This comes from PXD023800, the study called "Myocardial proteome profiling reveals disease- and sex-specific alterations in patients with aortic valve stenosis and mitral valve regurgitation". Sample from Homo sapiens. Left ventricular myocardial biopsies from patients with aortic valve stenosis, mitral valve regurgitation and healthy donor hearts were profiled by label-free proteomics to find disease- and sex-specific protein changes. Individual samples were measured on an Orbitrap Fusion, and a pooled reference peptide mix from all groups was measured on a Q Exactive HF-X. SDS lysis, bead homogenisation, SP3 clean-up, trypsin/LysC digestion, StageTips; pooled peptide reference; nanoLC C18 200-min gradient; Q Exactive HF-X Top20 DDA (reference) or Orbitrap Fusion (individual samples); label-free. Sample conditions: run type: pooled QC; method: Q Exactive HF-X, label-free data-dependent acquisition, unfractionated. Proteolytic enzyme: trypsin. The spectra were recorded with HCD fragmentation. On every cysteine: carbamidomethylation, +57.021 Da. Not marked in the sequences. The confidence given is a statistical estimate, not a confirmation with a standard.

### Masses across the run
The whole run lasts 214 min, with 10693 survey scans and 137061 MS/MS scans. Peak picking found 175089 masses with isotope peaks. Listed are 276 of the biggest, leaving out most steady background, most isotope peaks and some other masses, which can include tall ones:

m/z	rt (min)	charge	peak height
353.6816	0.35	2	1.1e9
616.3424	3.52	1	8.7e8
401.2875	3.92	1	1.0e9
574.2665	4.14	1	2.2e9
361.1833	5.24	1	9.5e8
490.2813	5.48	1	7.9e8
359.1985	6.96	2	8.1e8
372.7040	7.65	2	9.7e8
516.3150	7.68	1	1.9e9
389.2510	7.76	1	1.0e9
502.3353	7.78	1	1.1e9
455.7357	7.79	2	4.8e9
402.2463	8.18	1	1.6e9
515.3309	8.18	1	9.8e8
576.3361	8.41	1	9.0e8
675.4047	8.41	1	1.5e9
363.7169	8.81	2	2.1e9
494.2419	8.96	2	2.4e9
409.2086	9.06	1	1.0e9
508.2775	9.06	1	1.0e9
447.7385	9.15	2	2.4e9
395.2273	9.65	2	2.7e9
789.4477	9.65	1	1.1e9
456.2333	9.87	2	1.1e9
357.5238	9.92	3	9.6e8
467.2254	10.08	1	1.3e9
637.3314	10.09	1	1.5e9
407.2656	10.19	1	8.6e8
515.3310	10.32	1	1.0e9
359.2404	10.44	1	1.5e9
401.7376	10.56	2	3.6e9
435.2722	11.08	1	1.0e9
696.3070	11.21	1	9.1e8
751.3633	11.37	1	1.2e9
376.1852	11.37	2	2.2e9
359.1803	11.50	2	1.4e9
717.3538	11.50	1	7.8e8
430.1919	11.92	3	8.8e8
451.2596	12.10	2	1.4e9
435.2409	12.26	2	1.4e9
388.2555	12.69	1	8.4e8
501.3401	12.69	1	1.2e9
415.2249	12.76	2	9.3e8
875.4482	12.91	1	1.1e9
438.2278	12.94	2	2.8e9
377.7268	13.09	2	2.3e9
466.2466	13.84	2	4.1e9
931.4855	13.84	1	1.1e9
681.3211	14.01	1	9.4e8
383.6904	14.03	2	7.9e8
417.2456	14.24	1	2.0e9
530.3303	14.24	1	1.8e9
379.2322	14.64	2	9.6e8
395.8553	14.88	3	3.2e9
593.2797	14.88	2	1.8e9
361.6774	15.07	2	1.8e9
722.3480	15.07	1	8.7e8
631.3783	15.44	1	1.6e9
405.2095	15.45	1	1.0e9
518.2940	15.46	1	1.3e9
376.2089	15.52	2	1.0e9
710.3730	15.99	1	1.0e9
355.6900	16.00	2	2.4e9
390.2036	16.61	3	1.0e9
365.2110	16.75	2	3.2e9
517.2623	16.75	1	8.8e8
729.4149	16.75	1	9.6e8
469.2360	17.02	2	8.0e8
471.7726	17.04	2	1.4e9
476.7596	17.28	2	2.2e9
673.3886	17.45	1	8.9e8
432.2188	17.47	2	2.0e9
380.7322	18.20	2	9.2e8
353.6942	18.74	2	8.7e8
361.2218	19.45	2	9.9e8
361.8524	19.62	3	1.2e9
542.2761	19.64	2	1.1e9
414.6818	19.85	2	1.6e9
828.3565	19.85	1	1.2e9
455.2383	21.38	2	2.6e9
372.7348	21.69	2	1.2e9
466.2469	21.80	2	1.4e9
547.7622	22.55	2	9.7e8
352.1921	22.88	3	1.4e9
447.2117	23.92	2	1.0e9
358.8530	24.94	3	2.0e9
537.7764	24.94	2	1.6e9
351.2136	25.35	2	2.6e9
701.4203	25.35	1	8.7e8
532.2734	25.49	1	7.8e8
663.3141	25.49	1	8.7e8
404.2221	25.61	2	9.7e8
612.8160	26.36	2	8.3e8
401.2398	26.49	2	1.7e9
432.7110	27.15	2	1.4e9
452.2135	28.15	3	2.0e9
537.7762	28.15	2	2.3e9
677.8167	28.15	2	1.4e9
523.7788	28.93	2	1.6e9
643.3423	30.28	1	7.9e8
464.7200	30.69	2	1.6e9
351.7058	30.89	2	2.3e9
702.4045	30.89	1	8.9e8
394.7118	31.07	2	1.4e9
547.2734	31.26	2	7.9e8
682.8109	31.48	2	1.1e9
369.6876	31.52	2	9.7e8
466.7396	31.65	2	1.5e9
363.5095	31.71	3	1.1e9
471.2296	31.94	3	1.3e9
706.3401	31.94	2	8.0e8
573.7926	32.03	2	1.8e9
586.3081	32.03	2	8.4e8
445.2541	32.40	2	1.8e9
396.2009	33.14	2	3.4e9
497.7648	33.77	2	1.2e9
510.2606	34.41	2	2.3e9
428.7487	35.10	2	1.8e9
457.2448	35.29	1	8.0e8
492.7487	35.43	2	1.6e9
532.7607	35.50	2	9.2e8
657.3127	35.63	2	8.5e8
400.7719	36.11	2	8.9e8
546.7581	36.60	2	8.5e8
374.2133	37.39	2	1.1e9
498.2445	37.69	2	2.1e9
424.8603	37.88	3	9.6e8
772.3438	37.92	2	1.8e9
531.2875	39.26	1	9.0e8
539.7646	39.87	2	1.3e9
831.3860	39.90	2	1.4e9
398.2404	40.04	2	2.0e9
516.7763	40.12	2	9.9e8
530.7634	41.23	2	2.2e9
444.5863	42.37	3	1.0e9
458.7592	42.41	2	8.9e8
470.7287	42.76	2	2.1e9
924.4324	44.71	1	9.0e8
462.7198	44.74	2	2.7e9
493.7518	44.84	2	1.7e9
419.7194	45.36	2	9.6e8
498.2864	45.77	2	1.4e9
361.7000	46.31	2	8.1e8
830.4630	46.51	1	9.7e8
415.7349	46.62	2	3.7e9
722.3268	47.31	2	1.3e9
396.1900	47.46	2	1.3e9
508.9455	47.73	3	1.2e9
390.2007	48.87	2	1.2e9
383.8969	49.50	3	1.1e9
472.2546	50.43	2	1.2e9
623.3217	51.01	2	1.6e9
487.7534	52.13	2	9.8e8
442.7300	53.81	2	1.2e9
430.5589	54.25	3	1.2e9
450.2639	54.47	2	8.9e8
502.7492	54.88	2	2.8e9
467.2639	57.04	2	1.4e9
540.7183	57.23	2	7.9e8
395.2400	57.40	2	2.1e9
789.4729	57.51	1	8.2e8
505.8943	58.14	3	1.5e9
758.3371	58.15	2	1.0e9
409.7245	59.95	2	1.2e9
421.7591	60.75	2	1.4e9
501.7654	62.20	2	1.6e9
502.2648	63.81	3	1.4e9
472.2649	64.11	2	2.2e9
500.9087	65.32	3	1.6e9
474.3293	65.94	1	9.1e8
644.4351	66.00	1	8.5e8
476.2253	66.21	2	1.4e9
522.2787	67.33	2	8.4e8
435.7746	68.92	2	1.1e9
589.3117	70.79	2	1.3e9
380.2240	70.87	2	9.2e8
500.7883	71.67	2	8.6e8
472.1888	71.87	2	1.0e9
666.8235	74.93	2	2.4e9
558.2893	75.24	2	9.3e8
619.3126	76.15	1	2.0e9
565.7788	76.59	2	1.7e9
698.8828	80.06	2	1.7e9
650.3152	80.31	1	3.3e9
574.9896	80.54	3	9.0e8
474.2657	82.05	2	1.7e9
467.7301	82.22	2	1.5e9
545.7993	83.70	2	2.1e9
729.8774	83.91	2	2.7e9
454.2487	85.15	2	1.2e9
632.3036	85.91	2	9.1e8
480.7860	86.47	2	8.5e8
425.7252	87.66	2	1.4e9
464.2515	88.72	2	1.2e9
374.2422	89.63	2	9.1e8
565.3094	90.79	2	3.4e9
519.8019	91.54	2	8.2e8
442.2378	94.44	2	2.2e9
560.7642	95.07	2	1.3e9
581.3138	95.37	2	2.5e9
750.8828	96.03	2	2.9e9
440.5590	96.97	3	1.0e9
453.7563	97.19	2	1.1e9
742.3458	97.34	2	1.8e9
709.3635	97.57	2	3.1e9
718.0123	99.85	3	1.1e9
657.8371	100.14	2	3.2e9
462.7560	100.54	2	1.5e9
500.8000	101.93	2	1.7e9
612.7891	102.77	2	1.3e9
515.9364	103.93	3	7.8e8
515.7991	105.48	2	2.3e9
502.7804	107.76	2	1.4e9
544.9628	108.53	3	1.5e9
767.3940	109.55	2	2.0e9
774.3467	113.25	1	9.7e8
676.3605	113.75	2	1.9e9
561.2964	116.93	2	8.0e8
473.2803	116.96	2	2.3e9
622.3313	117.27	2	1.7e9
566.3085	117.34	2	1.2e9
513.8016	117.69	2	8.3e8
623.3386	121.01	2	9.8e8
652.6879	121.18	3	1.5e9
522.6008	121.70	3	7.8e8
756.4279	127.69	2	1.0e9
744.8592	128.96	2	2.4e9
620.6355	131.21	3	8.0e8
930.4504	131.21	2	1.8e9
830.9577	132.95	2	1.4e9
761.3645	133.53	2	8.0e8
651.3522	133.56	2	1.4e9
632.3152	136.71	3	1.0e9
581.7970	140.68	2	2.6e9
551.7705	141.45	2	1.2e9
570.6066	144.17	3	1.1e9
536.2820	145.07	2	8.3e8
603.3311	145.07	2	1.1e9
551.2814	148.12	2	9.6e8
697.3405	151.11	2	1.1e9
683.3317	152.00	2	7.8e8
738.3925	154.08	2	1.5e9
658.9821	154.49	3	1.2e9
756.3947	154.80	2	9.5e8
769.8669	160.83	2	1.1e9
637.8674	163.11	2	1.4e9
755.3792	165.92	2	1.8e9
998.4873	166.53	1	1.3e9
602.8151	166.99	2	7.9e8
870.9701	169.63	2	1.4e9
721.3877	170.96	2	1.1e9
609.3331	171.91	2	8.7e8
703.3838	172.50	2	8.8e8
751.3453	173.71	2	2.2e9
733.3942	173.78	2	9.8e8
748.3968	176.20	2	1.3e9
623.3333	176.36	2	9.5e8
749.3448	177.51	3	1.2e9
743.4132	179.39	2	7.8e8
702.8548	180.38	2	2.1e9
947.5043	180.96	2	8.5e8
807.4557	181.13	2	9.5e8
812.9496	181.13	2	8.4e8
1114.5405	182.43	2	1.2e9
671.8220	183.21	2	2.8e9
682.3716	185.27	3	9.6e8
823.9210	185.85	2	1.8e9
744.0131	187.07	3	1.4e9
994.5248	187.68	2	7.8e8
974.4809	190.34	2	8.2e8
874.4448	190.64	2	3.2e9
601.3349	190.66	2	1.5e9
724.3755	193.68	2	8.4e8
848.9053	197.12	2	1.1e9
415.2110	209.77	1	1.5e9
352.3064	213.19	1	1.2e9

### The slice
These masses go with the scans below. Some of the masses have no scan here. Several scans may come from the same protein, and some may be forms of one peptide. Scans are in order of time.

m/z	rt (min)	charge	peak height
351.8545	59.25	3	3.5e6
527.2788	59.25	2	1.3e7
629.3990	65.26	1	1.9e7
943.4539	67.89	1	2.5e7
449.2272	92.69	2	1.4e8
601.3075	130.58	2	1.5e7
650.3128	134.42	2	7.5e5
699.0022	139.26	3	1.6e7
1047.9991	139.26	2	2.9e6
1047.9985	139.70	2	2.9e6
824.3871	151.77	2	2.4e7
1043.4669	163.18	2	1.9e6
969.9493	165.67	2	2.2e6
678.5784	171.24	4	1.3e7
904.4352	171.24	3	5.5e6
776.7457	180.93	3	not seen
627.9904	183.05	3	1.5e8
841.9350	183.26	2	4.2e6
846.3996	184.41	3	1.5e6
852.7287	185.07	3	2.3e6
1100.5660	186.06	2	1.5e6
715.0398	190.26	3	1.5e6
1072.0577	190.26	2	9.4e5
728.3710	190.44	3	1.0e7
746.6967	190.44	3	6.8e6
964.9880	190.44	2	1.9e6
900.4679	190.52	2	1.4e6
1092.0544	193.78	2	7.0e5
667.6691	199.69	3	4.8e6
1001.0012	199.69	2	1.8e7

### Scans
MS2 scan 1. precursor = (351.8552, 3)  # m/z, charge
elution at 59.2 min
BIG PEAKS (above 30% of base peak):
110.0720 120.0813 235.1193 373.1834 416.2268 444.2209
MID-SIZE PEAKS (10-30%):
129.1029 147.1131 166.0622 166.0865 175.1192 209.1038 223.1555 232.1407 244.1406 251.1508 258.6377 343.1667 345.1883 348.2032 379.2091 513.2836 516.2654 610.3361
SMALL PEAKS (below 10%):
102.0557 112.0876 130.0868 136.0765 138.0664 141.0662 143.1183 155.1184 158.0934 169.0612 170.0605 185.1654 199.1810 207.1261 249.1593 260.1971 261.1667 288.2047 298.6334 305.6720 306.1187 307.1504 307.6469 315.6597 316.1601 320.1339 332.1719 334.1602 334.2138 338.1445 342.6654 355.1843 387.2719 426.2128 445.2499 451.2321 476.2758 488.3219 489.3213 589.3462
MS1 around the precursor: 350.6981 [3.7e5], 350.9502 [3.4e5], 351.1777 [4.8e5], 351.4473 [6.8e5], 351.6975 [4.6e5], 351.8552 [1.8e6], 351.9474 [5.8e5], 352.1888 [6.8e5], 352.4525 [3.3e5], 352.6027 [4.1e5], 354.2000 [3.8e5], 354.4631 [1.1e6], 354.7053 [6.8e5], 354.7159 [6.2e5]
Peptide candidates:
  RSEAPPHIF (confidence 99%)
From: Myosin-7 (MYH7, P12883) (or a close relative)
Ion assignments:
imm E 102.0557
imm H 110.0720
imm R-NH3 112.0876
imm F 120.0813
y1 166.0865
PH-CO internal 207.1261
HI-CO internal 223.1555
PH internal 235.1193
b2 244.1406
HI internal 251.1508
y5 2+ 305.6720
PPH internal 332.1719
a3 345.1883
PHI internal 348.2032
b3 373.1834
y3 416.2268
b4-H2O 426.2128
b4 444.2209
y4 513.2836
y5 610.3361

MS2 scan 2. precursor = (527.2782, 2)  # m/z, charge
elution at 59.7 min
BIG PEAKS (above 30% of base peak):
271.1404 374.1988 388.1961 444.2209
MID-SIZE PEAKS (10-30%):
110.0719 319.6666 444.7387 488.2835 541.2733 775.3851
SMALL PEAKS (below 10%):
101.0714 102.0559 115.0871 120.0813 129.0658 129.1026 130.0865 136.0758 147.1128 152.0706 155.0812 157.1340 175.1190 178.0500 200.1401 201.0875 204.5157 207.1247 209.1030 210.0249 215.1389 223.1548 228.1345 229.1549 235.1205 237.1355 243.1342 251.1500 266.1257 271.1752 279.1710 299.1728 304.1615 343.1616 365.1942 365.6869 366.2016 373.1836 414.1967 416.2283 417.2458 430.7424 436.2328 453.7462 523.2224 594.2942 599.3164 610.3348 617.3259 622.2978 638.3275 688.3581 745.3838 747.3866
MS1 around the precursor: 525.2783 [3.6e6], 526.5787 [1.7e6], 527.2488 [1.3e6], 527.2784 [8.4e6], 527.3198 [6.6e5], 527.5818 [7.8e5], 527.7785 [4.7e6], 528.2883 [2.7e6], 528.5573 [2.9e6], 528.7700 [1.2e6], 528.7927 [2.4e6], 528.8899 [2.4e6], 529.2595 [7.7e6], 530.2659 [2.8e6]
Same neutral mass as scan 1, in a different charge state. The peaks in common include that scan's b3, b4, y3 and y5.
Peptide candidates:
  RSEAPPHIF (confidence 98%)
From: Myosin-7 (MYH7, P12883) (or a close relative)
Ion assignments:
imm E 102.0559
imm H 110.0719
imm F 120.0813
EA internal 201.0875
PH-CO internal 207.1247
HI-CO internal 223.1548
PH internal 235.1205
HI internal 251.1500
b5 2+ 271.1404
y2 279.1710
b6 2+ 319.6666
b3 373.1836
b7 2+ 388.1961
y3 416.2283
b4 444.2209
b8 2+ 444.7387
b5 541.2733
y5 610.3348
b6 638.3275
a7 747.3866
b7 775.3851

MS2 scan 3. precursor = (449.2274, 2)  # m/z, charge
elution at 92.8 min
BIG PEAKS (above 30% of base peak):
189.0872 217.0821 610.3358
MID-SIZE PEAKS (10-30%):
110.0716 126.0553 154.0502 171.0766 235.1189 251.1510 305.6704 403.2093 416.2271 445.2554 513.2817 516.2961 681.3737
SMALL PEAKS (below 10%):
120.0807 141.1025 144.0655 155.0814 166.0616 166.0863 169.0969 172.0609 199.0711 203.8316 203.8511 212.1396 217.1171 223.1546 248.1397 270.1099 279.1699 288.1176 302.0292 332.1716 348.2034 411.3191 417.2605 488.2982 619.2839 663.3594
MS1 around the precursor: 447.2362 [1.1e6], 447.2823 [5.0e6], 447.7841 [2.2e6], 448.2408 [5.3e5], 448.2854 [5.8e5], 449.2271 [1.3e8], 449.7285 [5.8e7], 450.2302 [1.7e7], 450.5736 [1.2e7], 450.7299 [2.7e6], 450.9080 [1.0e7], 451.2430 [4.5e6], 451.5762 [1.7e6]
Relative to scan 2, this peptide measures about 156.10 Da lighter. Shared peaks include scan 2's y2, y3 and y5. Shifted by that mass: scan 2's b3 to 217.0821 (b2 here), b4 to 288.1176 (b3 here), b7 to 619.2839 (b6 here).
Peptide candidates:
  SEAPPHIF (confidence 99%)
From: Myosin-7 (MYH7, P12883) (or a close relative)
Ion assignments:
imm H 110.0716
imm F 120.0807
AP-CO internal 141.1025
y1 166.0863
AP internal 169.0969
a2 189.0872
b2-H2O 199.0711
b2 217.0821
HI-CO internal 223.1546
PH internal 235.1189
HI internal 251.1510
b3-H2O 270.1099
y2 279.1699
b3 288.1176
y5 2+ 305.6704
PPH internal 332.1716
PHI internal 348.2034
APPH internal 403.2093
y3 416.2271
PPHI internal 445.2554
y4 513.2817
y5 610.3358
b6 619.2839
y6 681.3737

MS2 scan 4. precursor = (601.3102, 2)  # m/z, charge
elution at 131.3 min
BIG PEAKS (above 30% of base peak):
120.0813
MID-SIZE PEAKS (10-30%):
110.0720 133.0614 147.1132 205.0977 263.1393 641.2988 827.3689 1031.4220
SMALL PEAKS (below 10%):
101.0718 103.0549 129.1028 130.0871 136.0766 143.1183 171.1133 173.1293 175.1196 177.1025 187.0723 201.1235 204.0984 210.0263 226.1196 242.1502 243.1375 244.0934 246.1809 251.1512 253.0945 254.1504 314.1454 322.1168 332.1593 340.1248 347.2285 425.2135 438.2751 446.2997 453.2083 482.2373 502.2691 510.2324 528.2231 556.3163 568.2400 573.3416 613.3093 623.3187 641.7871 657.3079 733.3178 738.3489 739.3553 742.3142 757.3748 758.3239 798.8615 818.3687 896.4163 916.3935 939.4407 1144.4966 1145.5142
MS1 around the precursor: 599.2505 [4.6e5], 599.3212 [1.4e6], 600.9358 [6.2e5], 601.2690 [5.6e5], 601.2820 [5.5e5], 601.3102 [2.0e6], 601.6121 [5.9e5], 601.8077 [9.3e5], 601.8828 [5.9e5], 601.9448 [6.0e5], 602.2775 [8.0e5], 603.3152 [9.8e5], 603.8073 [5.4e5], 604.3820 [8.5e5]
Peptide candidates:
  GTLEDQIIQAN (confidence 65%)
From: Myosin-7 (MYH7, P12883) (or a close relative), if the peptide is right
Ion assignments:
imm Q 101.0718
y1 133.0614
y2-NH3 187.0723
y2 204.0984
b3-H2O 254.1504
y3-H2O 314.1454
y3 332.1593
b7-H2O 739.3553
b7 757.3748

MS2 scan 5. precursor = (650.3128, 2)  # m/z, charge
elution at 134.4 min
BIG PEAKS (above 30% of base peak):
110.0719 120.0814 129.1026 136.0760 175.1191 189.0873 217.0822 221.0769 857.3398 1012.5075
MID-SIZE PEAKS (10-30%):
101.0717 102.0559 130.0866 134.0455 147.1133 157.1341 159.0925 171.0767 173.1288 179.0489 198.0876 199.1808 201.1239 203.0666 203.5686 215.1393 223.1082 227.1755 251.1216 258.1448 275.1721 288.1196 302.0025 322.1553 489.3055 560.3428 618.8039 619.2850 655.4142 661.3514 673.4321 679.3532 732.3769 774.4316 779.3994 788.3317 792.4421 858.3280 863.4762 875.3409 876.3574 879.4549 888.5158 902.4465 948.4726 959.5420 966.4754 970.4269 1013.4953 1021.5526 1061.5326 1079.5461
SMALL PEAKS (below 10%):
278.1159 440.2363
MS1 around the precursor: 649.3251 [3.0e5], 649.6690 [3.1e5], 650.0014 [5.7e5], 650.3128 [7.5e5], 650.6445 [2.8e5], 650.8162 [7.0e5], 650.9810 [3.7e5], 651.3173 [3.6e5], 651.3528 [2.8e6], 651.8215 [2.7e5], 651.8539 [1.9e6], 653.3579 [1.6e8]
Relative to scan 3, the neutral mass is about 402.17 Da heavier. Recurring here: that scan's b2, b3 and b6. Shifted by that mass: scan 3's y5 to 1012.5075 (y9 here).
Peptide candidates:
  SEAPPHIFSISD (confidence 99%)
From: Myosin-7 (MYH7, P12883) (or a close relative)
Ion assignments:
imm E 102.0559
imm H 110.0719
imm F 120.0814
y1 134.0455
a2 189.0873
y2-H2O 203.0666
b2 217.0822
y2 221.0769
b3 288.1196
b6 619.2850
PPHIFS internal 679.3532
b7 732.3769
b9-H2O 948.4726
b9 966.4754
y9 1012.5075
b10-H2O 1061.5326
b10 1079.5461

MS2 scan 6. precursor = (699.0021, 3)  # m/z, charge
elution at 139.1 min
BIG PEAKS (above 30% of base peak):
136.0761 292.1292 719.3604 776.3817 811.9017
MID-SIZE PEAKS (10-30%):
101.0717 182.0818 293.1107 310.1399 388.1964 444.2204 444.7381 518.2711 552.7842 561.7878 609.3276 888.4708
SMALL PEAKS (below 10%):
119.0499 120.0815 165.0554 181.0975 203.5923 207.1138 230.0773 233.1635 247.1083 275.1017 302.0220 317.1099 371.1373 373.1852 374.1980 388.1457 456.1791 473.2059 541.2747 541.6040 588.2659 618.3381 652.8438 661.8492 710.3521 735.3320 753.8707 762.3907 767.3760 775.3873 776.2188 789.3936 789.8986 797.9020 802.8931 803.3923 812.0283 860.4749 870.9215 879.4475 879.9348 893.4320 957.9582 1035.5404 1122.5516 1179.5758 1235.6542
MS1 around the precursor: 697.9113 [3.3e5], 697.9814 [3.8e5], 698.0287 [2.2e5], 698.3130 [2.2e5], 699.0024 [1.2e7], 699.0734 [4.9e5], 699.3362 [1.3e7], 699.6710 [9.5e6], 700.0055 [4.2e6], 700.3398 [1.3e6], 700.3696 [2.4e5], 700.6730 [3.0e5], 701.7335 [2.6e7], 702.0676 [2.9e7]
Relative to scan 2, the neutral mass is about 1041.44 Da heavier. Recurring here: that scan's b3, b4, b5, b7, b7 2+ and b8 2+.
Peptide candidates:
  RSEAPPHIFSISDNAYQY (confidence 99%)
From: Myosin-7 (MYH7, P12883) (or a close relative)
Ion assignments:
imm Q 101.0717
imm F 120.0815
imm Y 136.0761
y1 182.0818
DN internal 230.0773
y2-H2O 292.1292
y2-NH3 293.1107
y2 310.1399
SDN internal 317.1099
b3 373.1852
SDNA internal 388.1457
b7 2+ 388.1964
b4 444.2204
b8 2+ 444.7381
y3-NH3 456.1791
y3 473.2059
b9 2+ 518.2711
b5 541.2747
b10-H2O 2+ 552.7842
b10 2+ 561.7878
b11-H2O 2+ 609.3276
b11 2+ 618.3381
b12-H2O 2+ 652.8438
b12 2+ 661.8492
b13-H2O 2+ 710.3521
b13 2+ 719.3604
b14-H2O 2+ 767.3760
b7 775.3873
b14 2+ 776.3817
b15-H2O 2+ 802.8931
b15-NH3 2+ 803.3923
b15 2+ 811.9017
a8 860.4749
b8 888.4708
b16 2+ 893.4320
b9 1035.5404
b11 1235.6542

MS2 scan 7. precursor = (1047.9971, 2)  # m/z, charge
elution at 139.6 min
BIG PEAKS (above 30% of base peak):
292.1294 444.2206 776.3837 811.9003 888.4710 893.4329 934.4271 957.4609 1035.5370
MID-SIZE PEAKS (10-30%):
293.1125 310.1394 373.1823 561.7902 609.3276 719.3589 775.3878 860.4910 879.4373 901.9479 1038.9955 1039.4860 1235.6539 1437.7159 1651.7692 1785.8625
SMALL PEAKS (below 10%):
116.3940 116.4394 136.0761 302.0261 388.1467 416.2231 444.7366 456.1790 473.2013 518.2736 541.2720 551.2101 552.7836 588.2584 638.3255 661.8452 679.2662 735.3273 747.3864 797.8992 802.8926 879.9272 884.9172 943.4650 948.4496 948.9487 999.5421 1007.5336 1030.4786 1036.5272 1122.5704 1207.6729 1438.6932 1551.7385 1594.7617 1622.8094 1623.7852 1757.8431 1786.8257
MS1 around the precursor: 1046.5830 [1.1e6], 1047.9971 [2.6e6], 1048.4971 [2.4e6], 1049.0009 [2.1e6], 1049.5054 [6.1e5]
Same neutral mass as scan 6, in a different charge state and at about the same time. Recurring here: scan 6's b11, b12 2+, b13 2+, b14 2+, b15 2+, b16 2+, y2 and y3.
Peptide candidates:
  RSEAPPHIFSISDNAYQY (confidence 99%)
From: Myosin-7 (MYH7, P12883) (or a close relative)
Ion assignments:
imm Y 136.0761
y2-H2O 292.1294
y2-NH3 293.1125
y2 310.1394
b3 373.1823
SDNA internal 388.1467
a4 416.2231
b4 444.2206
y3-NH3 456.1790
y3 473.2013
b9 2+ 518.2736
b5 541.2720
b10-H2O 2+ 552.7836
b10 2+ 561.7902
b11-H2O 2+ 609.3276
b6 638.3255
b12 2+ 661.8452
b13 2+ 719.3589
a7 747.3864
b7 775.3878
b14 2+ 776.3837
b15-H2O 2+ 802.8926
b15 2+ 811.9003
b16-NH3 2+ 884.9172
b8 888.4710
b16 2+ 893.4329
b17-H2O 2+ 948.4496
b17-NH3 2+ 948.9487
b17 2+ 957.4609
b9 1035.5370
precursor-H2O 2+ 1038.9955
precursor-NH3 2+ 1039.4860
b10 1122.5704
b11 1235.6539
b13 1437.7159
b14 1551.7385
b15 1622.8094
y14 1651.7692
b16 1785.8625

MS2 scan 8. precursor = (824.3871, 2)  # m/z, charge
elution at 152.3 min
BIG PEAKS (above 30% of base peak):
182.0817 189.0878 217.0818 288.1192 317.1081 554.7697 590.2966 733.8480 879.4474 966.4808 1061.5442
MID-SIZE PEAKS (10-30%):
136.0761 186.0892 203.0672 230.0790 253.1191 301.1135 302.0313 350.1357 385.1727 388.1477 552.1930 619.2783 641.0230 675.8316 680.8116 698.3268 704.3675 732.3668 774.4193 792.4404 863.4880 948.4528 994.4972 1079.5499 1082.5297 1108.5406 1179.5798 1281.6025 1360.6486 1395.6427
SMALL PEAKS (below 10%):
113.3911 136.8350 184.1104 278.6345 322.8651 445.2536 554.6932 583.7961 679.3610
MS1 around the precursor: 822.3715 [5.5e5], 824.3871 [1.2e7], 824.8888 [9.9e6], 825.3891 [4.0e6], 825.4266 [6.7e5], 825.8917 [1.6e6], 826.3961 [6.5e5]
Against scan 5, the neutral mass is about 348.15 Da heavier. Shared peaks include that scan's b2, b3, b6, b7, b9 and b10. Moved by the same mass: that scan's y9 to 1360.6486 (y12 here).
Peptide candidates:
  SEAPPHIFSISDNAY (confidence 99%)
From: Myosin-7 (MYH7, P12883) (or a close relative)
Ion assignments:
imm Y 136.0761
y1 182.0817
NA internal 186.0892
a2 189.0878
SD internal 203.0672
b2 217.0818
DN internal 230.0790
y2 253.1191
b3 288.1192
DNA internal 301.1135
SDN internal 317.1081
y3-NH3 350.1357
b4 385.1727
SDNA internal 388.1477
PPHI internal 445.2536
y5-NH3 552.1930
b11 2+ 583.7961
b6 619.2783
b13 2+ 698.3268
a7 704.3675
b7 732.3668
b14 2+ 733.8480
b8 879.4474
b9-H2O 948.4528
b9 966.4808
b10-H2O 1061.5442
b10 1079.5499
b12 1281.6025
y12 1360.6486
b13 1395.6427

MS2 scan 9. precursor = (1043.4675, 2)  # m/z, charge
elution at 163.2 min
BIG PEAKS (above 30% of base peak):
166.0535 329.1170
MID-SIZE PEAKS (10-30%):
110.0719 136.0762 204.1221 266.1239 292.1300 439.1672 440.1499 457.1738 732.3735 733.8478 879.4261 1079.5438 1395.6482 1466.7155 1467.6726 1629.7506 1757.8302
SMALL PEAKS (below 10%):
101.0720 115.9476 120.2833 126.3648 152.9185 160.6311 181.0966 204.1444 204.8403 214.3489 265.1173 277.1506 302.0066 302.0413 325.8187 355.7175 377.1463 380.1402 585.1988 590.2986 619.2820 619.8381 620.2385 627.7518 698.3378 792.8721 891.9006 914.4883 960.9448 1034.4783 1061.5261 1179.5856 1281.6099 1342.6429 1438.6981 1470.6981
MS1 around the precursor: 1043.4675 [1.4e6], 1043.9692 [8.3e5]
Relative to scan 8, the neutral mass is about 438.16 Da heavier. Recurring here: scan 8's b6, b7, b10, b12, b13, b13 2+ and b14 2+. Shifted by that mass: scan 8's y1 to 620.2385 (y4 here).
Peptide candidates:
  SEAPPHIFSISDNAYQYM(ox) (confidence 99%)
From: Myosin-7 (MYH7, P12883) (or a close relative)
Ion assignments:
imm Q 101.0720
imm H 110.0719
imm Y 136.0762
y1 166.0535
y2-CH4SO 265.1173
YQ internal 292.1300
y2 329.1170
y3-H2O 439.1672
y3-NH3 440.1499
y3 457.1738
b6 619.2820
y4 620.2385
b13 2+ 698.3378
b7 732.3735
b14 2+ 733.8478
b8 879.4261
b17 2+ 960.9448
precursor-H2O 2+ 1034.4783
b10-H2O 1061.5261
b10 1079.5438
b12 1281.6099
b13 1395.6482
a14 1438.6981
b14 1466.7155
y12 1467.6726
b15 1629.7506
b16 1757.8302

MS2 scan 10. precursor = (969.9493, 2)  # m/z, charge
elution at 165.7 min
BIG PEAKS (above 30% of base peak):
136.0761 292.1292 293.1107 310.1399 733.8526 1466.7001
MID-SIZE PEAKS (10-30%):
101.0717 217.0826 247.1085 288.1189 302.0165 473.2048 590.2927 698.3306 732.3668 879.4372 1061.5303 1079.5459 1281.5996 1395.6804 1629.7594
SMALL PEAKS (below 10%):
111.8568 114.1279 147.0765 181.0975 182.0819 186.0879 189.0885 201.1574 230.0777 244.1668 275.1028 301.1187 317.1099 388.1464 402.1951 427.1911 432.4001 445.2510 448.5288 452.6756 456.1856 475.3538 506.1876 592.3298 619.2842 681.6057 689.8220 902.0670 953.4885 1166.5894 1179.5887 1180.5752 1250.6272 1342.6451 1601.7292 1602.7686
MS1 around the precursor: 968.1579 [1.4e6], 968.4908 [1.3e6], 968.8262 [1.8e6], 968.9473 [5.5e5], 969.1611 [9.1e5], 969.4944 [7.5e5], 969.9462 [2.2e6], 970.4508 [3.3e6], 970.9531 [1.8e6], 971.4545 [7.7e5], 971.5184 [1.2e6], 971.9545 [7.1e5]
Against scan 7, this peptide measures about 156.10 Da lighter. Recurring here: that scan's y2 and y3. Shifted by that mass: scan 7's b3 to 217.0826 (b2 here), b4 to 288.1189 (b3 here), b7 to 619.2842 (b6 here), b8 to 732.3668 (b7 here), b9 to 879.4372 (b8 here).
Peptide candidates:
  SEAPPHIFSISDNAYQY (confidence 99%)
From: Myosin-7 (MYH7, P12883) (or a close relative)
Ion assignments:
imm Q 101.0717
imm Y 136.0761
y1 182.0819
NA internal 186.0879
a2 189.0885
b2 217.0826
DN internal 230.0777
b3 288.1189
y2-H2O 292.1292
y2-NH3 293.1107
y2 310.1399
SDN internal 317.1099
SDNA internal 388.1464
y3 473.2048
PPHIF internal 592.3298
b6 619.2842
b13-NH3 2+ 689.8220
b13 2+ 698.3306
b7 732.3668
b14 2+ 733.8526
b8 879.4372
b10-H2O 1061.5303
b10 1079.5459
b11 1166.5894
b12 1281.5996
b14 1466.7001
b15 1629.7594

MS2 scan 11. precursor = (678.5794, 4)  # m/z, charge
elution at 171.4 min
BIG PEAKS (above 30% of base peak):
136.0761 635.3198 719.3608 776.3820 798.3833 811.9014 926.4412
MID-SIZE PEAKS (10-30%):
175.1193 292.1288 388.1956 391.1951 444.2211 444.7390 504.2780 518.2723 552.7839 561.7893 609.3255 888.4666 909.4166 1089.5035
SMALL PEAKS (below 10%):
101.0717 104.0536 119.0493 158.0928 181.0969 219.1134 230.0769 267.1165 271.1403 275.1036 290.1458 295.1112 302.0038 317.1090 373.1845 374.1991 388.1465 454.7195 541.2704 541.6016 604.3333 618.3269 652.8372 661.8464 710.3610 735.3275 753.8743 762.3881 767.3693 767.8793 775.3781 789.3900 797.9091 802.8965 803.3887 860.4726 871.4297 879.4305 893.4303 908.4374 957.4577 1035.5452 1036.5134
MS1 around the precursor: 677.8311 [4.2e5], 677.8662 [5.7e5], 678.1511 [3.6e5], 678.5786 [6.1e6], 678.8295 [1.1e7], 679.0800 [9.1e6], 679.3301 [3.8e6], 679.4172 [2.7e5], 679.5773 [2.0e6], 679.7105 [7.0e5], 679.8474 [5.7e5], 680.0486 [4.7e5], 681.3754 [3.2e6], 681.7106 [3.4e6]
Compared with scan 6, this peptide measures about 616.30 Da heavier. Shared peaks include that scan's b9 2+, b10 2+, b11 2+, b12 2+, b13 2+, b14 2+, b15 2+ and b16 2+. Shifted by that mass: scan 6's y1 to 798.3833 (y6 here), y2 to 926.4412 (y7 here), y3 to 1089.5035 (y8 here).
Peptide candidates:
  RSEAPPHIFSISDNAYQYMLTDR (confidence 99%)
From: Myosin-7 (MYH7, P12883) (or a close relative)
Ion assignments:
imm Q 101.0717
imm M 104.0536
imm Y 136.0761
y1-NH3 158.0928
y1 175.1193
DN internal 230.0769
YM-CO internal 267.1165
b5 2+ 271.1403
y2 290.1458
YQ internal 292.1288
YM internal 295.1112
SDN internal 317.1090
b3 373.1845
SDNA internal 388.1465
b7 2+ 388.1956
y3 391.1951
b4 444.2211
b8 2+ 444.7390
y7-H2O 2+ 454.7195
y4 504.2780
b9 2+ 518.2723
b5 541.2704
b15 3+ 541.6016
b10-H2O 2+ 552.7839
b10 2+ 561.7893
b11-H2O 2+ 609.3255
b11 2+ 618.3269
y5 635.3198
b12-H2O 2+ 652.8372
b12 2+ 661.8464
b13-H2O 2+ 710.3610
b13 2+ 719.3608
b14-H2O 2+ 767.3693
b7 775.3781
b14 2+ 776.3820
y6 798.3833
b15-H2O 2+ 802.8965
b15-NH3 2+ 803.3887
b15 2+ 811.9014
a8 860.4726
b8 888.4666
b16 2+ 893.4303
y7-H2O 908.4374
y7-NH3 909.4166
y7 926.4412
b17 2+ 957.4577
b9 1035.5452
y8 1089.5035

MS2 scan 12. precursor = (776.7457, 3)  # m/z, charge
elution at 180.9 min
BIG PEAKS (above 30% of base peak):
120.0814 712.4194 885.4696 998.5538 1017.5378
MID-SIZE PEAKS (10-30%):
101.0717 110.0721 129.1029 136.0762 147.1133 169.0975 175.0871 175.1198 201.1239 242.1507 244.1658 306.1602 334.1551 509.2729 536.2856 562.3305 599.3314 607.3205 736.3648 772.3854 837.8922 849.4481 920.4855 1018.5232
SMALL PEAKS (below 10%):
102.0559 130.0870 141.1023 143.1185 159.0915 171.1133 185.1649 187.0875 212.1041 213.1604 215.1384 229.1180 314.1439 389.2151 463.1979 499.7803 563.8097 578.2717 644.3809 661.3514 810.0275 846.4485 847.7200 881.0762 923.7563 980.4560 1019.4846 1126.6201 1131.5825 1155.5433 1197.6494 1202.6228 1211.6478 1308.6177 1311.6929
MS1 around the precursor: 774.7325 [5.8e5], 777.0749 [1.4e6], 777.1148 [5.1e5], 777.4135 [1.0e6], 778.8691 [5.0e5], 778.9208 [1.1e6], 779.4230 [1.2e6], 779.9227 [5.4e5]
Peptide candidates:
  KGTLEDQIIQANPALEAFGNAK (confidence 99%)
From: Myosin-7 (MYH7, P12883) (or a close relative)
Ion assignments:
imm Q 101.0717
imm E 102.0559
imm F 120.0814
y1-H2O 129.1029
y1-NH3 130.0870
y1 147.1133
b2-NH3 169.0975
y2-NH3 201.1239
NP internal 212.1041
TL internal 215.1384
QI internal 242.1507
QAN internal 314.1439
y4 389.2151
b9 2+ 499.7803
y10 2+ 509.2729
y5 536.2856
b10 2+ 563.8097
b11 2+ 599.3314
y6 607.3205
y7 736.3648
b7 772.3854
y8 849.4481
b8 885.4696
y9 920.4855
b9 998.5538
y10 1017.5378
b10 1126.6201
y11 1131.5825
b11 1197.6494
y12 1202.6228
b12 1311.6929

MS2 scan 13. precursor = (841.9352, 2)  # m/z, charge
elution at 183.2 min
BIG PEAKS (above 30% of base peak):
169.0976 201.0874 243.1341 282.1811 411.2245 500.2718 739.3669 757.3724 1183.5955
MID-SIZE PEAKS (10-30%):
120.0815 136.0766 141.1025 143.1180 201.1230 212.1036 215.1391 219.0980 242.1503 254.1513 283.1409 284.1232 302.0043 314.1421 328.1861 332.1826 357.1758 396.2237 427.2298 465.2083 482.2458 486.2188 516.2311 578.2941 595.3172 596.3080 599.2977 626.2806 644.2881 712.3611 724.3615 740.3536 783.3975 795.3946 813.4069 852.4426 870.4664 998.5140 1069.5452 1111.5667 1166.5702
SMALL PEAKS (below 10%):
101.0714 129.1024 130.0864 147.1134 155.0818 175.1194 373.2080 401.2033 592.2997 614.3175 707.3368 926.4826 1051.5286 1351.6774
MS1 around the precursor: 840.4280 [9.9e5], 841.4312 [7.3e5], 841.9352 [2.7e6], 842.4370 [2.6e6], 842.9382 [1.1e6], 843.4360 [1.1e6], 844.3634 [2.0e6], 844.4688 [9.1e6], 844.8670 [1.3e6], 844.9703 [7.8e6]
Peptide candidates:
  GTLEDQIIQANPALEA (confidence 99%)
From: Myosin-7 (MYH7, P12883) (or a close relative)
Ion assignments:
imm Q 101.0714
PA-CO internal 141.1025
PA internal 169.0976
y2-H2O 201.0874
NP internal 212.1036
TL internal 215.1391
y2 219.0980
QI internal 242.1503
LE internal 243.1341
b3-H2O 254.1513
PAL internal 282.1811
ANP internal 283.1409
y3 332.1826
DQI internal 357.1758
a4 373.2080
NPAL internal 396.2237
b4 401.2033
PALE internal 411.2245
IQAN internal 427.2298
LEDQ internal 486.2188
y5 500.2718
b5 516.2311
y6-H2O 596.3080
y6 614.3175
b6-H2O 626.2806
b6 644.2881
b7-H2O 739.3669
b7-NH3 740.3536
b7 757.3724
y8-H2O 795.3946
y8 813.4069
b8-H2O 852.4426
b8 870.4664
y9 926.4826
b9 998.5140
b10-H2O 1051.5286
b10 1069.5452
b11-NH3 1166.5702
b11 1183.5955
b13 1351.6774

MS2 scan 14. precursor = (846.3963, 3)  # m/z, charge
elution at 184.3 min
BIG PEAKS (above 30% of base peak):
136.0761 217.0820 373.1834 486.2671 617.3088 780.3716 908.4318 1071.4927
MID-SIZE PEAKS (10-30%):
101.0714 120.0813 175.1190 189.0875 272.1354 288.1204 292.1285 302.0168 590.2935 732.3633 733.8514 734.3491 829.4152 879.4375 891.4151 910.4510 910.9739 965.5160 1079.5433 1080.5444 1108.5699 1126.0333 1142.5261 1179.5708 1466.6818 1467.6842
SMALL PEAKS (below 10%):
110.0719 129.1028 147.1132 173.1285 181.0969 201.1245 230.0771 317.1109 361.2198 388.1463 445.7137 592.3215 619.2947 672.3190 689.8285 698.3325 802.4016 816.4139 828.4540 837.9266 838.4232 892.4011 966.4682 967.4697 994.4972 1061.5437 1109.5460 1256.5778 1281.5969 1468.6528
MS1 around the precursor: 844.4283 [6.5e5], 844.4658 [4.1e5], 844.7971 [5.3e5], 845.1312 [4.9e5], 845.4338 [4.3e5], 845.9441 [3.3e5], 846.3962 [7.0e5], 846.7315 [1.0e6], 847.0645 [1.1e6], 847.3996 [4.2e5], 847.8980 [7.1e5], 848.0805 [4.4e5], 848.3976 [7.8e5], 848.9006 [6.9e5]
Against scan 10, the neutral mass is about 598.28 Da heavier. Recurring here: that scan's b3, b7, b8, b10, b12, b13 2+, b14 and b14 2+. Shifted by that mass: scan 10's y1 to 780.3716 (y6 here), y2 to 908.4318 (y7 here), y3 to 1071.4927 (y8 here).
Peptide candidates:
  SEAPPHIFSISDNAYQYMLTD(-h2o)R (confidence 80%)
  SEAPPHIFSISDNAYQYMLT(-h2o)DR (confidence 10%)
The fragments leave the site open.
From: Myosin-7 (MYH7, P12883) (or a close relative)
Ion assignments (top candidate):
imm Q 101.0714
imm H 110.0719
imm F 120.0813
imm Y 136.0761
SI-CO internal 173.1285
y1 175.1190
a2 189.0875
SI internal 201.1245
b2 217.0820
DN internal 230.0771
y2 272.1354
b3 288.1204
YQ internal 292.1285
SDN internal 317.1109
y3 373.1834
SDNA internal 388.1463
y7-H2O 2+ 445.7137
y4 486.2671
PPHIF internal 592.3215
y5 617.3088
b13 2+ 698.3325
b7 732.3633
b14 2+ 733.8514
b14 2+ 13C 734.3491
y6 780.3716
b8 879.4375
y7-NH3 891.4151
y7 908.4318
b9 966.4682
b10-H2O 1061.5437
y8 1071.4927
b10 1079.5433
b10 13C 1080.5444
y9 1142.5261
y10 1256.5778
b12 1281.5969
b14 1466.6818
b14 13C 1467.6842

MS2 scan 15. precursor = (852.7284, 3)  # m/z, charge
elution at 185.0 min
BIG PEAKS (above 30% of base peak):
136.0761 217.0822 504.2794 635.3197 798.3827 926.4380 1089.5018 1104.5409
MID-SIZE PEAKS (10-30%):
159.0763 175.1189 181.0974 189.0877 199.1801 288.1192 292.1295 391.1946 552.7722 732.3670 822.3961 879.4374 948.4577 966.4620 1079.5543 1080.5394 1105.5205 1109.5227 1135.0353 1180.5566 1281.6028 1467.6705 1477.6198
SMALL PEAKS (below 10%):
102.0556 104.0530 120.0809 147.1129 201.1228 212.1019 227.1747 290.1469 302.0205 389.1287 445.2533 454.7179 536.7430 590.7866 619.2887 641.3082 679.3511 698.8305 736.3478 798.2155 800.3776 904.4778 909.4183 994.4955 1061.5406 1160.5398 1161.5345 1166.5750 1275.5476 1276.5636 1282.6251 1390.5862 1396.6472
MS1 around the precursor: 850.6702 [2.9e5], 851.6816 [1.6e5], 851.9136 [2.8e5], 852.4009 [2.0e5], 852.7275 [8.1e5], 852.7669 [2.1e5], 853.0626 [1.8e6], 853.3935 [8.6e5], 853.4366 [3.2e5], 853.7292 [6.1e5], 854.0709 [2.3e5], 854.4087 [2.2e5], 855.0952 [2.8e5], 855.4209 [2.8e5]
Relative to scan 11, the neutral mass is about 155.13 Da lighter. The peaks in common include that scan's y1, y2, y3, y4, y5, y6, y7 and y8. Moved by the same mass, divided by the ion's charge: scan 11's b14 2+ to 698.8305 (b13 2+ here).
Peptide candidates:
  SEAPPHIFSISDN(deam)AYQYMLTDR (confidence 99%)
From: Myosin-7 (MYH7, P12883) (or a close relative)
Ion assignments:
imm E 102.0556
imm M 104.0530
imm F 120.0809
imm Y 136.0761
y1 175.1189
a2 189.0877
SI internal 201.1228
b2 217.0822
b3 288.1192
y2 290.1469
YQ internal 292.1295
SDN(deam)A internal 389.1287
y3 391.1946
PPHI internal 445.2533
y7-H2O 2+ 454.7179
y4 504.2794
y8-NH3 2+ 536.7430
b6 619.2887
y5 635.3197
b12 2+ 641.3082
b13 2+ 698.8305
b7 732.3670
y6 798.3827
b8 879.4374
y7-NH3 909.4183
y7 926.4380
b9-H2O 948.4577
b9 966.4620
b10-H2O 1061.5406
b10 1079.5543
y8 1089.5018
y19 2+ 1135.0353
y9 1160.5398
y20-H2O 2+ 1161.5345
b11 1166.5750
b12 1281.6028
y11 1390.5862
b13 1396.6472
b14 1467.6705
y12 1477.6198

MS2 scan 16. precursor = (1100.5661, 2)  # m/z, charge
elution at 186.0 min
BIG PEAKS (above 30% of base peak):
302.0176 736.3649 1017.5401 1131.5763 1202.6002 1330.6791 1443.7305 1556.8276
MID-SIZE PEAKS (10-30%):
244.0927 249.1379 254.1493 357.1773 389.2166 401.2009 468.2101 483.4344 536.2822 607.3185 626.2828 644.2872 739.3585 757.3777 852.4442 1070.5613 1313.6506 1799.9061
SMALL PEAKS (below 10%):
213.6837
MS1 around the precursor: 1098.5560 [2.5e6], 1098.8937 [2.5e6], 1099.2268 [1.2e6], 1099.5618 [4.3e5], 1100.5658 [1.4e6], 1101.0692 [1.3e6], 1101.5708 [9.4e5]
Compared with scan 12, this peptide measures about 128.10 Da lighter. The peaks in common include that scan's y4, y5, y6, y7, y10, y11 and y12. Moved by the same mass: scan 12's b7 to 644.2872 (b6 here), b8 to 757.3777 (b7 here).
Peptide candidates:
  GTLEDQIIQANPALEAFGNAK (confidence 99%)
From: Myosin-7 (MYH7, P12883) (or a close relative)
Ion assignments:
DQ internal 244.0927
b3-H2O 254.1493
DQI internal 357.1773
y4 389.2166
b4 401.2009
y5 536.2822
y6 607.3185
b6-H2O 626.2828
b6 644.2872
y7 736.3649
b7-H2O 739.3585
b7 757.3777
b8-H2O 852.4442
y10 1017.5401
y11 1131.5763
y12 1202.6002
y13-NH3 1313.6506
y13 1330.6791
y14 1443.7305
y15 1556.8276
y17 1799.9061

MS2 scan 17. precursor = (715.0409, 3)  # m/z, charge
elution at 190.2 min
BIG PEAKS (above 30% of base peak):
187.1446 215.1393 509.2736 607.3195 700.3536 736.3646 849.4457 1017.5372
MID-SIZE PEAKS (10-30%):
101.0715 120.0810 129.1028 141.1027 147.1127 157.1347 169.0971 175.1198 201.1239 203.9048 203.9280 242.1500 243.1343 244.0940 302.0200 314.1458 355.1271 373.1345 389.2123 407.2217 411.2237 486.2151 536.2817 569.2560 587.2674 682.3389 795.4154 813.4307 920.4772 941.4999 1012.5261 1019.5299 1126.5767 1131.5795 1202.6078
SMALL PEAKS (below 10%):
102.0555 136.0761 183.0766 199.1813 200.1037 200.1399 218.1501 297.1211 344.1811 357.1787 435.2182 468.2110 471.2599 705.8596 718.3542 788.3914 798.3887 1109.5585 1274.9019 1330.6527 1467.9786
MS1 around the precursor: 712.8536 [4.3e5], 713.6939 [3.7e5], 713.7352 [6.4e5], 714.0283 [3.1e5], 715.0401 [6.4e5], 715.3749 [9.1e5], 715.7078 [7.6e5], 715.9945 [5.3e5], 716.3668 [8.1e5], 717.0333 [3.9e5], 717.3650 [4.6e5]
Against scan 16, this peptide measures about 57.02 Da lighter. The peaks in common include scan 16's y4, y5, y6, y7, y10, y11, y12 and y13. Moved by the same mass: that scan's b4 to 344.1811 (b3 here), b6 to 587.2674 (b5 here), b7 to 700.3536 (b6 here).
Peptide candidates:
  TLEDQIIQANPALEAFGNAK (confidence 99%)
From: Myosin-7 (MYH7, P12883) (or a close relative)
Ion assignments:
imm Q 101.0715
imm E 102.0555
imm F 120.0810
y1-H2O 129.1028
PA-CO internal 141.1027
y1 147.1127
PA internal 169.0971
a2 187.1446
QA internal 200.1037
y2-H2O 200.1399
y2-NH3 201.1239
b2 215.1393
y2 218.1501
QI internal 242.1500
LE internal 243.1343
DQ internal 244.0940
QAN internal 314.1458
b3 344.1811
EDQ-H2O internal 355.1271
DQI internal 357.1787
EDQ internal 373.1345
y4 389.2123
PALE internal 411.2237
y10 2+ 509.2736
y5 536.2817
b5-H2O 569.2560
b5 587.2674
y6 607.3195
b6-H2O 682.3389
b6 700.3536
y7-H2O 718.3542
y7 736.3646
b7-H2O 795.4154
b7 813.4307
y8 849.4457
y9 920.4772
b8 941.4999
b9 1012.5261
y10 1017.5372
b10-NH3 1109.5585
b10 1126.5767
y11 1131.5795
y12 1202.6078
y13 1330.6527

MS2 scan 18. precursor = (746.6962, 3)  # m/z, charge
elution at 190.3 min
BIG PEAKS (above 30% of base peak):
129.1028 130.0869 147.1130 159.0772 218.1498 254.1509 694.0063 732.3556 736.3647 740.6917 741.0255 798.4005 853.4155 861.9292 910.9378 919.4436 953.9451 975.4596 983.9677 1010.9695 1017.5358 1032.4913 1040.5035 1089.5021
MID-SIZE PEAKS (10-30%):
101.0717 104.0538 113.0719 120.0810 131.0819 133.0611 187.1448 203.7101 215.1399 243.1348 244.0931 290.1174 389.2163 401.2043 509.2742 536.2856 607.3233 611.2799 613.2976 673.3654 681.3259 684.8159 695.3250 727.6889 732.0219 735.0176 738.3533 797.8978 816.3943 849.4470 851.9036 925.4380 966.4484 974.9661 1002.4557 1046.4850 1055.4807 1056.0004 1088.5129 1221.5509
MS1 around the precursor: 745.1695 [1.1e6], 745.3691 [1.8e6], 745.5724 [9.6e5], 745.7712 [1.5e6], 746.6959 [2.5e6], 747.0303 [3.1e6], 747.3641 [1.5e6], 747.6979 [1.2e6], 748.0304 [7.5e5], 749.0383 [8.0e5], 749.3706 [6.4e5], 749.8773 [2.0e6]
Peptide candidates: unidentified

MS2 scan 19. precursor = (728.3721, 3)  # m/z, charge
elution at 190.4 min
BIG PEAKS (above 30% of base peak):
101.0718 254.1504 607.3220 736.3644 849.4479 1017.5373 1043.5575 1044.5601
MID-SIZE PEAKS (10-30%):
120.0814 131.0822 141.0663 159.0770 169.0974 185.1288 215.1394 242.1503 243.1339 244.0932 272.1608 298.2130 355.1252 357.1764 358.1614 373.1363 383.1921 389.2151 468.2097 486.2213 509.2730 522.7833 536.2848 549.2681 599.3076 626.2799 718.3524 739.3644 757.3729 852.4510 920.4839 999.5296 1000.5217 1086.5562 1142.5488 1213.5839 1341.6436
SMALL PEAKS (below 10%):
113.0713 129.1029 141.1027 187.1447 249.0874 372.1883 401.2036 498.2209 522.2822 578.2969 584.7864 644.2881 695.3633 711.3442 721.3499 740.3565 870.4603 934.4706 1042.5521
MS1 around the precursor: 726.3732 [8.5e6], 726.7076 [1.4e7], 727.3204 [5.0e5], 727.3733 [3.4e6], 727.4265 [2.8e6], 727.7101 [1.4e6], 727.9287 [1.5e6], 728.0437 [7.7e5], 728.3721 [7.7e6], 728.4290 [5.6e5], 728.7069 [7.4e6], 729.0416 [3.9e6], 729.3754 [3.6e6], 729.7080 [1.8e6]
Peptide candidates:
  GTLEDQIIQAN(-nh3)PALEAFGNAK (confidence 45%)
  GTLEDQIIQ(-nh3)ANPALEAFGNAK (confidence 25%)
The fragments leave the site open.
From: Myosin-7 (MYH7, P12883) (or a close relative), if the peptide is right
Ion assignments (top candidate):
imm Q 101.0718
imm F 120.0814
y1-H2O 129.1029
a2 131.0822
b2-H2O 141.0663
PA-CO internal 141.1027
b2 159.0770
PA internal 169.0974
AL internal 185.1288
TL-CO internal 187.1447
TL internal 215.1394
QI internal 242.1503
LE internal 243.1339
DQ internal 244.0932
b3-H2O 254.1504
b3 272.1608
EDQ-H2O internal 355.1252
DQI internal 357.1764
LED internal 358.1614
y4-NH3 372.1883
EDQ internal 373.1363
b4-H2O 383.1921
y4 389.2151
b4 401.2036
LEDQ internal 486.2213
b5-H2O 498.2209
y10 2+ 509.2730
y5 536.2848
y11-NH3 2+ 549.2681
y12-NH3 2+ 584.7864
y6 607.3220
b6-H2O 626.2799
b6 644.2881
y7-H2O 718.3524
y7 736.3644
b7-H2O 739.3644
b7 757.3729
y8 849.4479
b8-H2O 852.4510
b8 870.4603
y9 920.4839
y10-H2O 999.5296
y10 1017.5373

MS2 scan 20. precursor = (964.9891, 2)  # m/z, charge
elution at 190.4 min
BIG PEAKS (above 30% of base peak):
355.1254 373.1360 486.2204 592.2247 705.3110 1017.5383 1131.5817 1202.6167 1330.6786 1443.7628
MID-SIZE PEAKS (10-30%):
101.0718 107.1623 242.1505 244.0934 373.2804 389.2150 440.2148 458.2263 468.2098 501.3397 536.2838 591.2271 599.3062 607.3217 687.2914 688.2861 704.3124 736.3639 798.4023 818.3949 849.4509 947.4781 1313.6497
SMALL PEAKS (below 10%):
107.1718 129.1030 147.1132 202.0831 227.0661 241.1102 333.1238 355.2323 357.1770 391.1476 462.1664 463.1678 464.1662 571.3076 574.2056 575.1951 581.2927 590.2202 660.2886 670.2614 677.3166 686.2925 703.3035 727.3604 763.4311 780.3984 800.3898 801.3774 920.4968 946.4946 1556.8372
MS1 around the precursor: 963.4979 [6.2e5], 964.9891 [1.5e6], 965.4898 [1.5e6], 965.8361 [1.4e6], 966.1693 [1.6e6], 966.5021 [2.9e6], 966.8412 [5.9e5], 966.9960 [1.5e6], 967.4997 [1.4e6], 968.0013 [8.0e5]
Against scan 17, this peptide measures about 214.14 Da lighter. The peaks in common include that scan's y5, y6, y7, y8, y10, y11, y12 and y13. Moved by the same mass: scan 17's b5 to 373.1360 (b3 here), b6 to 486.2204 (b4 here), b7 to 599.3062 (b5 here), b8 to 727.3604 (b6 here), b9 to 798.4023 (b7 here).
Peptide candidates:
  EDQIIQANPALEAFGNAK (confidence 99%)
From: Myosin-7 (MYH7, P12883) (or a close relative)
Ion assignments:
imm Q 101.0718
y1-H2O 129.1030
y1 147.1132
b2-H2O 227.0661
QI internal 242.1505
DQ internal 244.0934
b3-H2O 355.1254
QII internal 355.2323
DQI internal 357.1770
b3 373.1360
y4 389.2150
a4 458.2263
b4-H2O 468.2098
b4 486.2204
y5 536.2838
a5 571.3076
b5-H2O 581.2927
b5 599.3062
y6 607.3217
b6 727.3604
y7 736.3639
b7 798.4023
y8 849.4509
y10 1017.5383
y11 1131.5817
y12 1202.6167
y13-NH3 1313.6497
y13 1330.6786
y14 1443.7628
y15 1556.8372

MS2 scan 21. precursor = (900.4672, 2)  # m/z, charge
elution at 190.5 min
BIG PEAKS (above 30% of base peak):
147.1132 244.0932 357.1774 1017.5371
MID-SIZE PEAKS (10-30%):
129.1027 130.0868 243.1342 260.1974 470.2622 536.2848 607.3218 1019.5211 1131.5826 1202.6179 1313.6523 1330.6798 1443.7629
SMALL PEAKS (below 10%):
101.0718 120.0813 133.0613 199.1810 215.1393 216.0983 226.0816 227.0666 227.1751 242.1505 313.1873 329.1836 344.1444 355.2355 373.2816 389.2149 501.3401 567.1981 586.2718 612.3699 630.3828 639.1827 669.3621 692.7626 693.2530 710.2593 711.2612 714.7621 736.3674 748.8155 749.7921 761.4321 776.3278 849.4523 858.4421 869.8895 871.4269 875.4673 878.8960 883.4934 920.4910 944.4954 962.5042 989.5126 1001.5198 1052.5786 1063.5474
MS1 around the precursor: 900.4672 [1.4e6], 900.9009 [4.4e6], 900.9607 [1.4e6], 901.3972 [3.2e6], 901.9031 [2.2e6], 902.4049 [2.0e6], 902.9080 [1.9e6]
Compared with scan 20, this peptide measures about 129.04 Da lighter. Shared peaks include that scan's y6, y7, y8, y10, y11, y12, y13 and y14. Shifted by that mass: scan 20's b3 to 244.0932 (b2 here), b4 to 357.1774 (b3 here), b5 to 470.2622 (b4 here), b7 to 669.3621 (b6 here).
Peptide candidates:
  DQIIQANPALEAFGNAK (confidence 99%)
From: Myosin-7 (MYH7, P12883) (or a close relative)
Ion assignments:
imm Q 101.0718
imm F 120.0813
y1-H2O 129.1027
y1-NH3 130.0868
y1 147.1132
II-CO internal 199.1810
LE-CO internal 215.1393
a2 216.0983
b2-H2O 226.0816
b2-NH3 227.0666
II internal 227.1751
QI internal 242.1505
LE internal 243.1342
b2 244.0932
IQA internal 313.1873
a3 329.1836
QII internal 355.2355
b3 357.1774
y4 389.2149
b4 470.2622
y5 536.2848
y6 607.3218
b6 669.3621
y7 736.3674
y8 849.4523
y9 920.4910
y10 1017.5371
y11 1131.5826
y12 1202.6179
y13-NH3 1313.6523
y13 1330.6798
y14 1443.7629

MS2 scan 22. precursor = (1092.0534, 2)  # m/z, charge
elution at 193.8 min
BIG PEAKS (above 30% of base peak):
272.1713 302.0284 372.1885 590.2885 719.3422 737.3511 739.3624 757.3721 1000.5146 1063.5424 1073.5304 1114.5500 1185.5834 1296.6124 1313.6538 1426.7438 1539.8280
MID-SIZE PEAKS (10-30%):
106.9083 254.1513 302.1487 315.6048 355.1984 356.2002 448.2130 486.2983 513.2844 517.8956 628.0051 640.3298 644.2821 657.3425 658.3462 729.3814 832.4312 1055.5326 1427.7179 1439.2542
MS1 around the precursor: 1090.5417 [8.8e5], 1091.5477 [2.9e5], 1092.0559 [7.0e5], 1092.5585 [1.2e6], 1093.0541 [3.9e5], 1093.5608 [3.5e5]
Compared with scan 16, this peptide measures about 17.03 Da lighter. Recurring here: scan 16's b6 and b7. Moved by the same mass: that scan's y4 to 372.1885, y6 to 590.2885, y7 to 719.3422, y10 to 1000.5146, y11 to 1114.5500.
Peptide candidates:
  GTLEDQIIQANPALEAFGN(-nh3)AK (confidence 70%)
From: Myosin-7 (MYH7, P12883) (or a close relative), if the peptide is right
Ion assignments:
b3-H2O 254.1513
y4 372.1885
y6 590.2885
b6 644.2821
y7 719.3422
a7 729.3814
b7-H2O 739.3624
b7 757.3721
y8 832.4312
y10 1000.5146
y20 2+ 1063.5424
y11 1114.5500
y12 1185.5834
y13-NH3 1296.6124
y13 1313.6538
y14 1426.7438
y15 1539.8280

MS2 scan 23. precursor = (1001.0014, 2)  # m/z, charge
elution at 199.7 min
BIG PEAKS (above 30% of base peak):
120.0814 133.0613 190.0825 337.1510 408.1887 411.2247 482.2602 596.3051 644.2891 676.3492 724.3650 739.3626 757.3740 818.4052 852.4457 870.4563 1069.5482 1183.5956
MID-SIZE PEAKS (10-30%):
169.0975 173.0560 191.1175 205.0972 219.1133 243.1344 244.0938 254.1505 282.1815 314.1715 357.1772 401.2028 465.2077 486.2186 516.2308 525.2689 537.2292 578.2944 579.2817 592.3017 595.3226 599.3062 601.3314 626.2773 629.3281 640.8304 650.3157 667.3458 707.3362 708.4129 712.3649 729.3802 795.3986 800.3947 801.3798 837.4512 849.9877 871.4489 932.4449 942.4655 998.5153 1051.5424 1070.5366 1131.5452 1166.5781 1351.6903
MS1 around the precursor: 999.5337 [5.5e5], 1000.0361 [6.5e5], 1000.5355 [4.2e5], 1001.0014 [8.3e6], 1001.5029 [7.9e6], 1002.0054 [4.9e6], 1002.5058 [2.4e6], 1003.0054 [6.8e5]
Against scan 16, the neutral mass is about 199.13 Da lighter. Shared peaks include that scan's b4, b6 and b7. Shifted by that mass: scan 16's y4 to 190.0825 (y2 here), y5 to 337.1510 (y3 here), y6 to 408.1887 (y4 here), y7 to 537.2292 (y5 here), y10 to 818.4052 (y8 here).
Peptide candidates:
  GTLEDQIIQANPALEAFGN (confidence 99%)
From: Myosin-7 (MYH7, P12883) (or a close relative)
Ion assignments:
imm F 120.0814
y1 133.0613
PA internal 169.0975
y2-NH3 173.0560
y2 190.0825
AF-CO internal 191.1175
FG internal 205.0972
AF internal 219.1133
LE internal 243.1344
DQ internal 244.0938
b3-H2O 254.1505
PAL internal 282.1815
ALE internal 314.1715
y3 337.1510
DQI internal 357.1772
b4 401.2028
y4 408.1887
PALE internal 411.2247
PALEA internal 482.2602
LEDQ internal 486.2186
b5 516.2308
y5 537.2292
b6-H2O 626.2773
PALEAF internal 629.3281
b6 644.2891
y6 650.3157
a7 729.3802
b7-H2O 739.3626
b7 757.3740
y8-H2O 800.3947
y8-NH3 801.3798
y8 818.4052
b8-H2O 852.4457
b8 870.4563
y9 932.4449
b9 998.5153
b10-H2O 1051.5424
b10 1069.5482
y11 1131.5452
b11-NH3 1166.5781
b11 1183.5956
b13 1351.6903

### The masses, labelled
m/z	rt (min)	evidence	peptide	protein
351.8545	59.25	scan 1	RSEAPPHIF	MYH7 (or a close relative)
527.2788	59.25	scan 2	RSEAPPHIF	MYH7 (or a close relative)
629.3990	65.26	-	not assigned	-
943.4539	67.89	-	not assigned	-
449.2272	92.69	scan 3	SEAPPHIF	MYH7 (or a close relative)
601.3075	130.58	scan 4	GTLEDQIIQAN (uncertain)	MYH7 (or a close relative), if the peptide is right
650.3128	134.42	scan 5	SEAPPHIFSISD	MYH7 (or a close relative)
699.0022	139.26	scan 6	RSEAPPHIFSISDNAYQY	MYH7 (or a close relative)
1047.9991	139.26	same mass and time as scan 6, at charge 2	RSEAPPHIFSISDNAYQY	MYH7 (or a close relative)
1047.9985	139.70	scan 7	RSEAPPHIFSISDNAYQY	MYH7 (or a close relative)
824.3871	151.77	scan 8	SEAPPHIFSISDNAY	MYH7 (or a close relative)
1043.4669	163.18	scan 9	SEAPPHIFSISDNAYQYM(ox)	MYH7 (or a close relative)
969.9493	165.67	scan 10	SEAPPHIFSISDNAYQY	MYH7 (or a close relative)
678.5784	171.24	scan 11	RSEAPPHIFSISDNAYQYMLTDR	MYH7 (or a close relative)
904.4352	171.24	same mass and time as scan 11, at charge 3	RSEAPPHIFSISDNAYQYMLTDR	MYH7 (or a close relative)
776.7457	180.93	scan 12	KGTLEDQIIQANPALEAFGNAK	MYH7 (or a close relative)
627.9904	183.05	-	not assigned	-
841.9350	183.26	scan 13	GTLEDQIIQANPALEA	MYH7 (or a close relative)
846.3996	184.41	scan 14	SEAPPHIFSISDNAYQYMLTD(-h2o)R (site uncertain)	MYH7 (or a close relative)
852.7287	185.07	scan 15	SEAPPHIFSISDN(deam)AYQYMLTDR	MYH7 (or a close relative)
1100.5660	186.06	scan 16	GTLEDQIIQANPALEAFGNAK	MYH7 (or a close relative)
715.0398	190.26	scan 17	TLEDQIIQANPALEAFGNAK	MYH7 (or a close relative)
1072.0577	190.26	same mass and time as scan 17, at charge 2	TLEDQIIQANPALEAFGNAK	MYH7 (or a close relative)
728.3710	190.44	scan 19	GTLEDQIIQAN(-nh3)PALEAFGNAK (only a guess)	MYH7 (or a close relative), if the peptide is right
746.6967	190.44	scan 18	not assigned	-
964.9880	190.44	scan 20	EDQIIQANPALEAFGNAK	MYH7 (or a close relative)
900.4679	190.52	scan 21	DQIIQANPALEAFGNAK	MYH7 (or a close relative)
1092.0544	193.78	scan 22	GTLEDQIIQANPALEAFGN(-nh3)AK (uncertain)	MYH7 (or a close relative), if the peptide is right
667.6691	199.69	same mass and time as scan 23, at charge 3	GTLEDQIIQANPALEAFGN	MYH7 (or a close relative)
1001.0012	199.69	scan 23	GTLEDQIIQANPALEAFGN	MYH7 (or a close relative)

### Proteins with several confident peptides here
- Scans 1, 2, 3, 5, 6, 7, 8, 9, 10, 11, 12, 13, 14, 15, 16, 17, 20, 21 and 23: 16 peptides of Myosin-7 (MYH7, P12883). These scans cover residues 147-169 and 213-234 of its 1935 residues. Each could also come from a close relative. Scans 4, 19 and 22 may belong here too.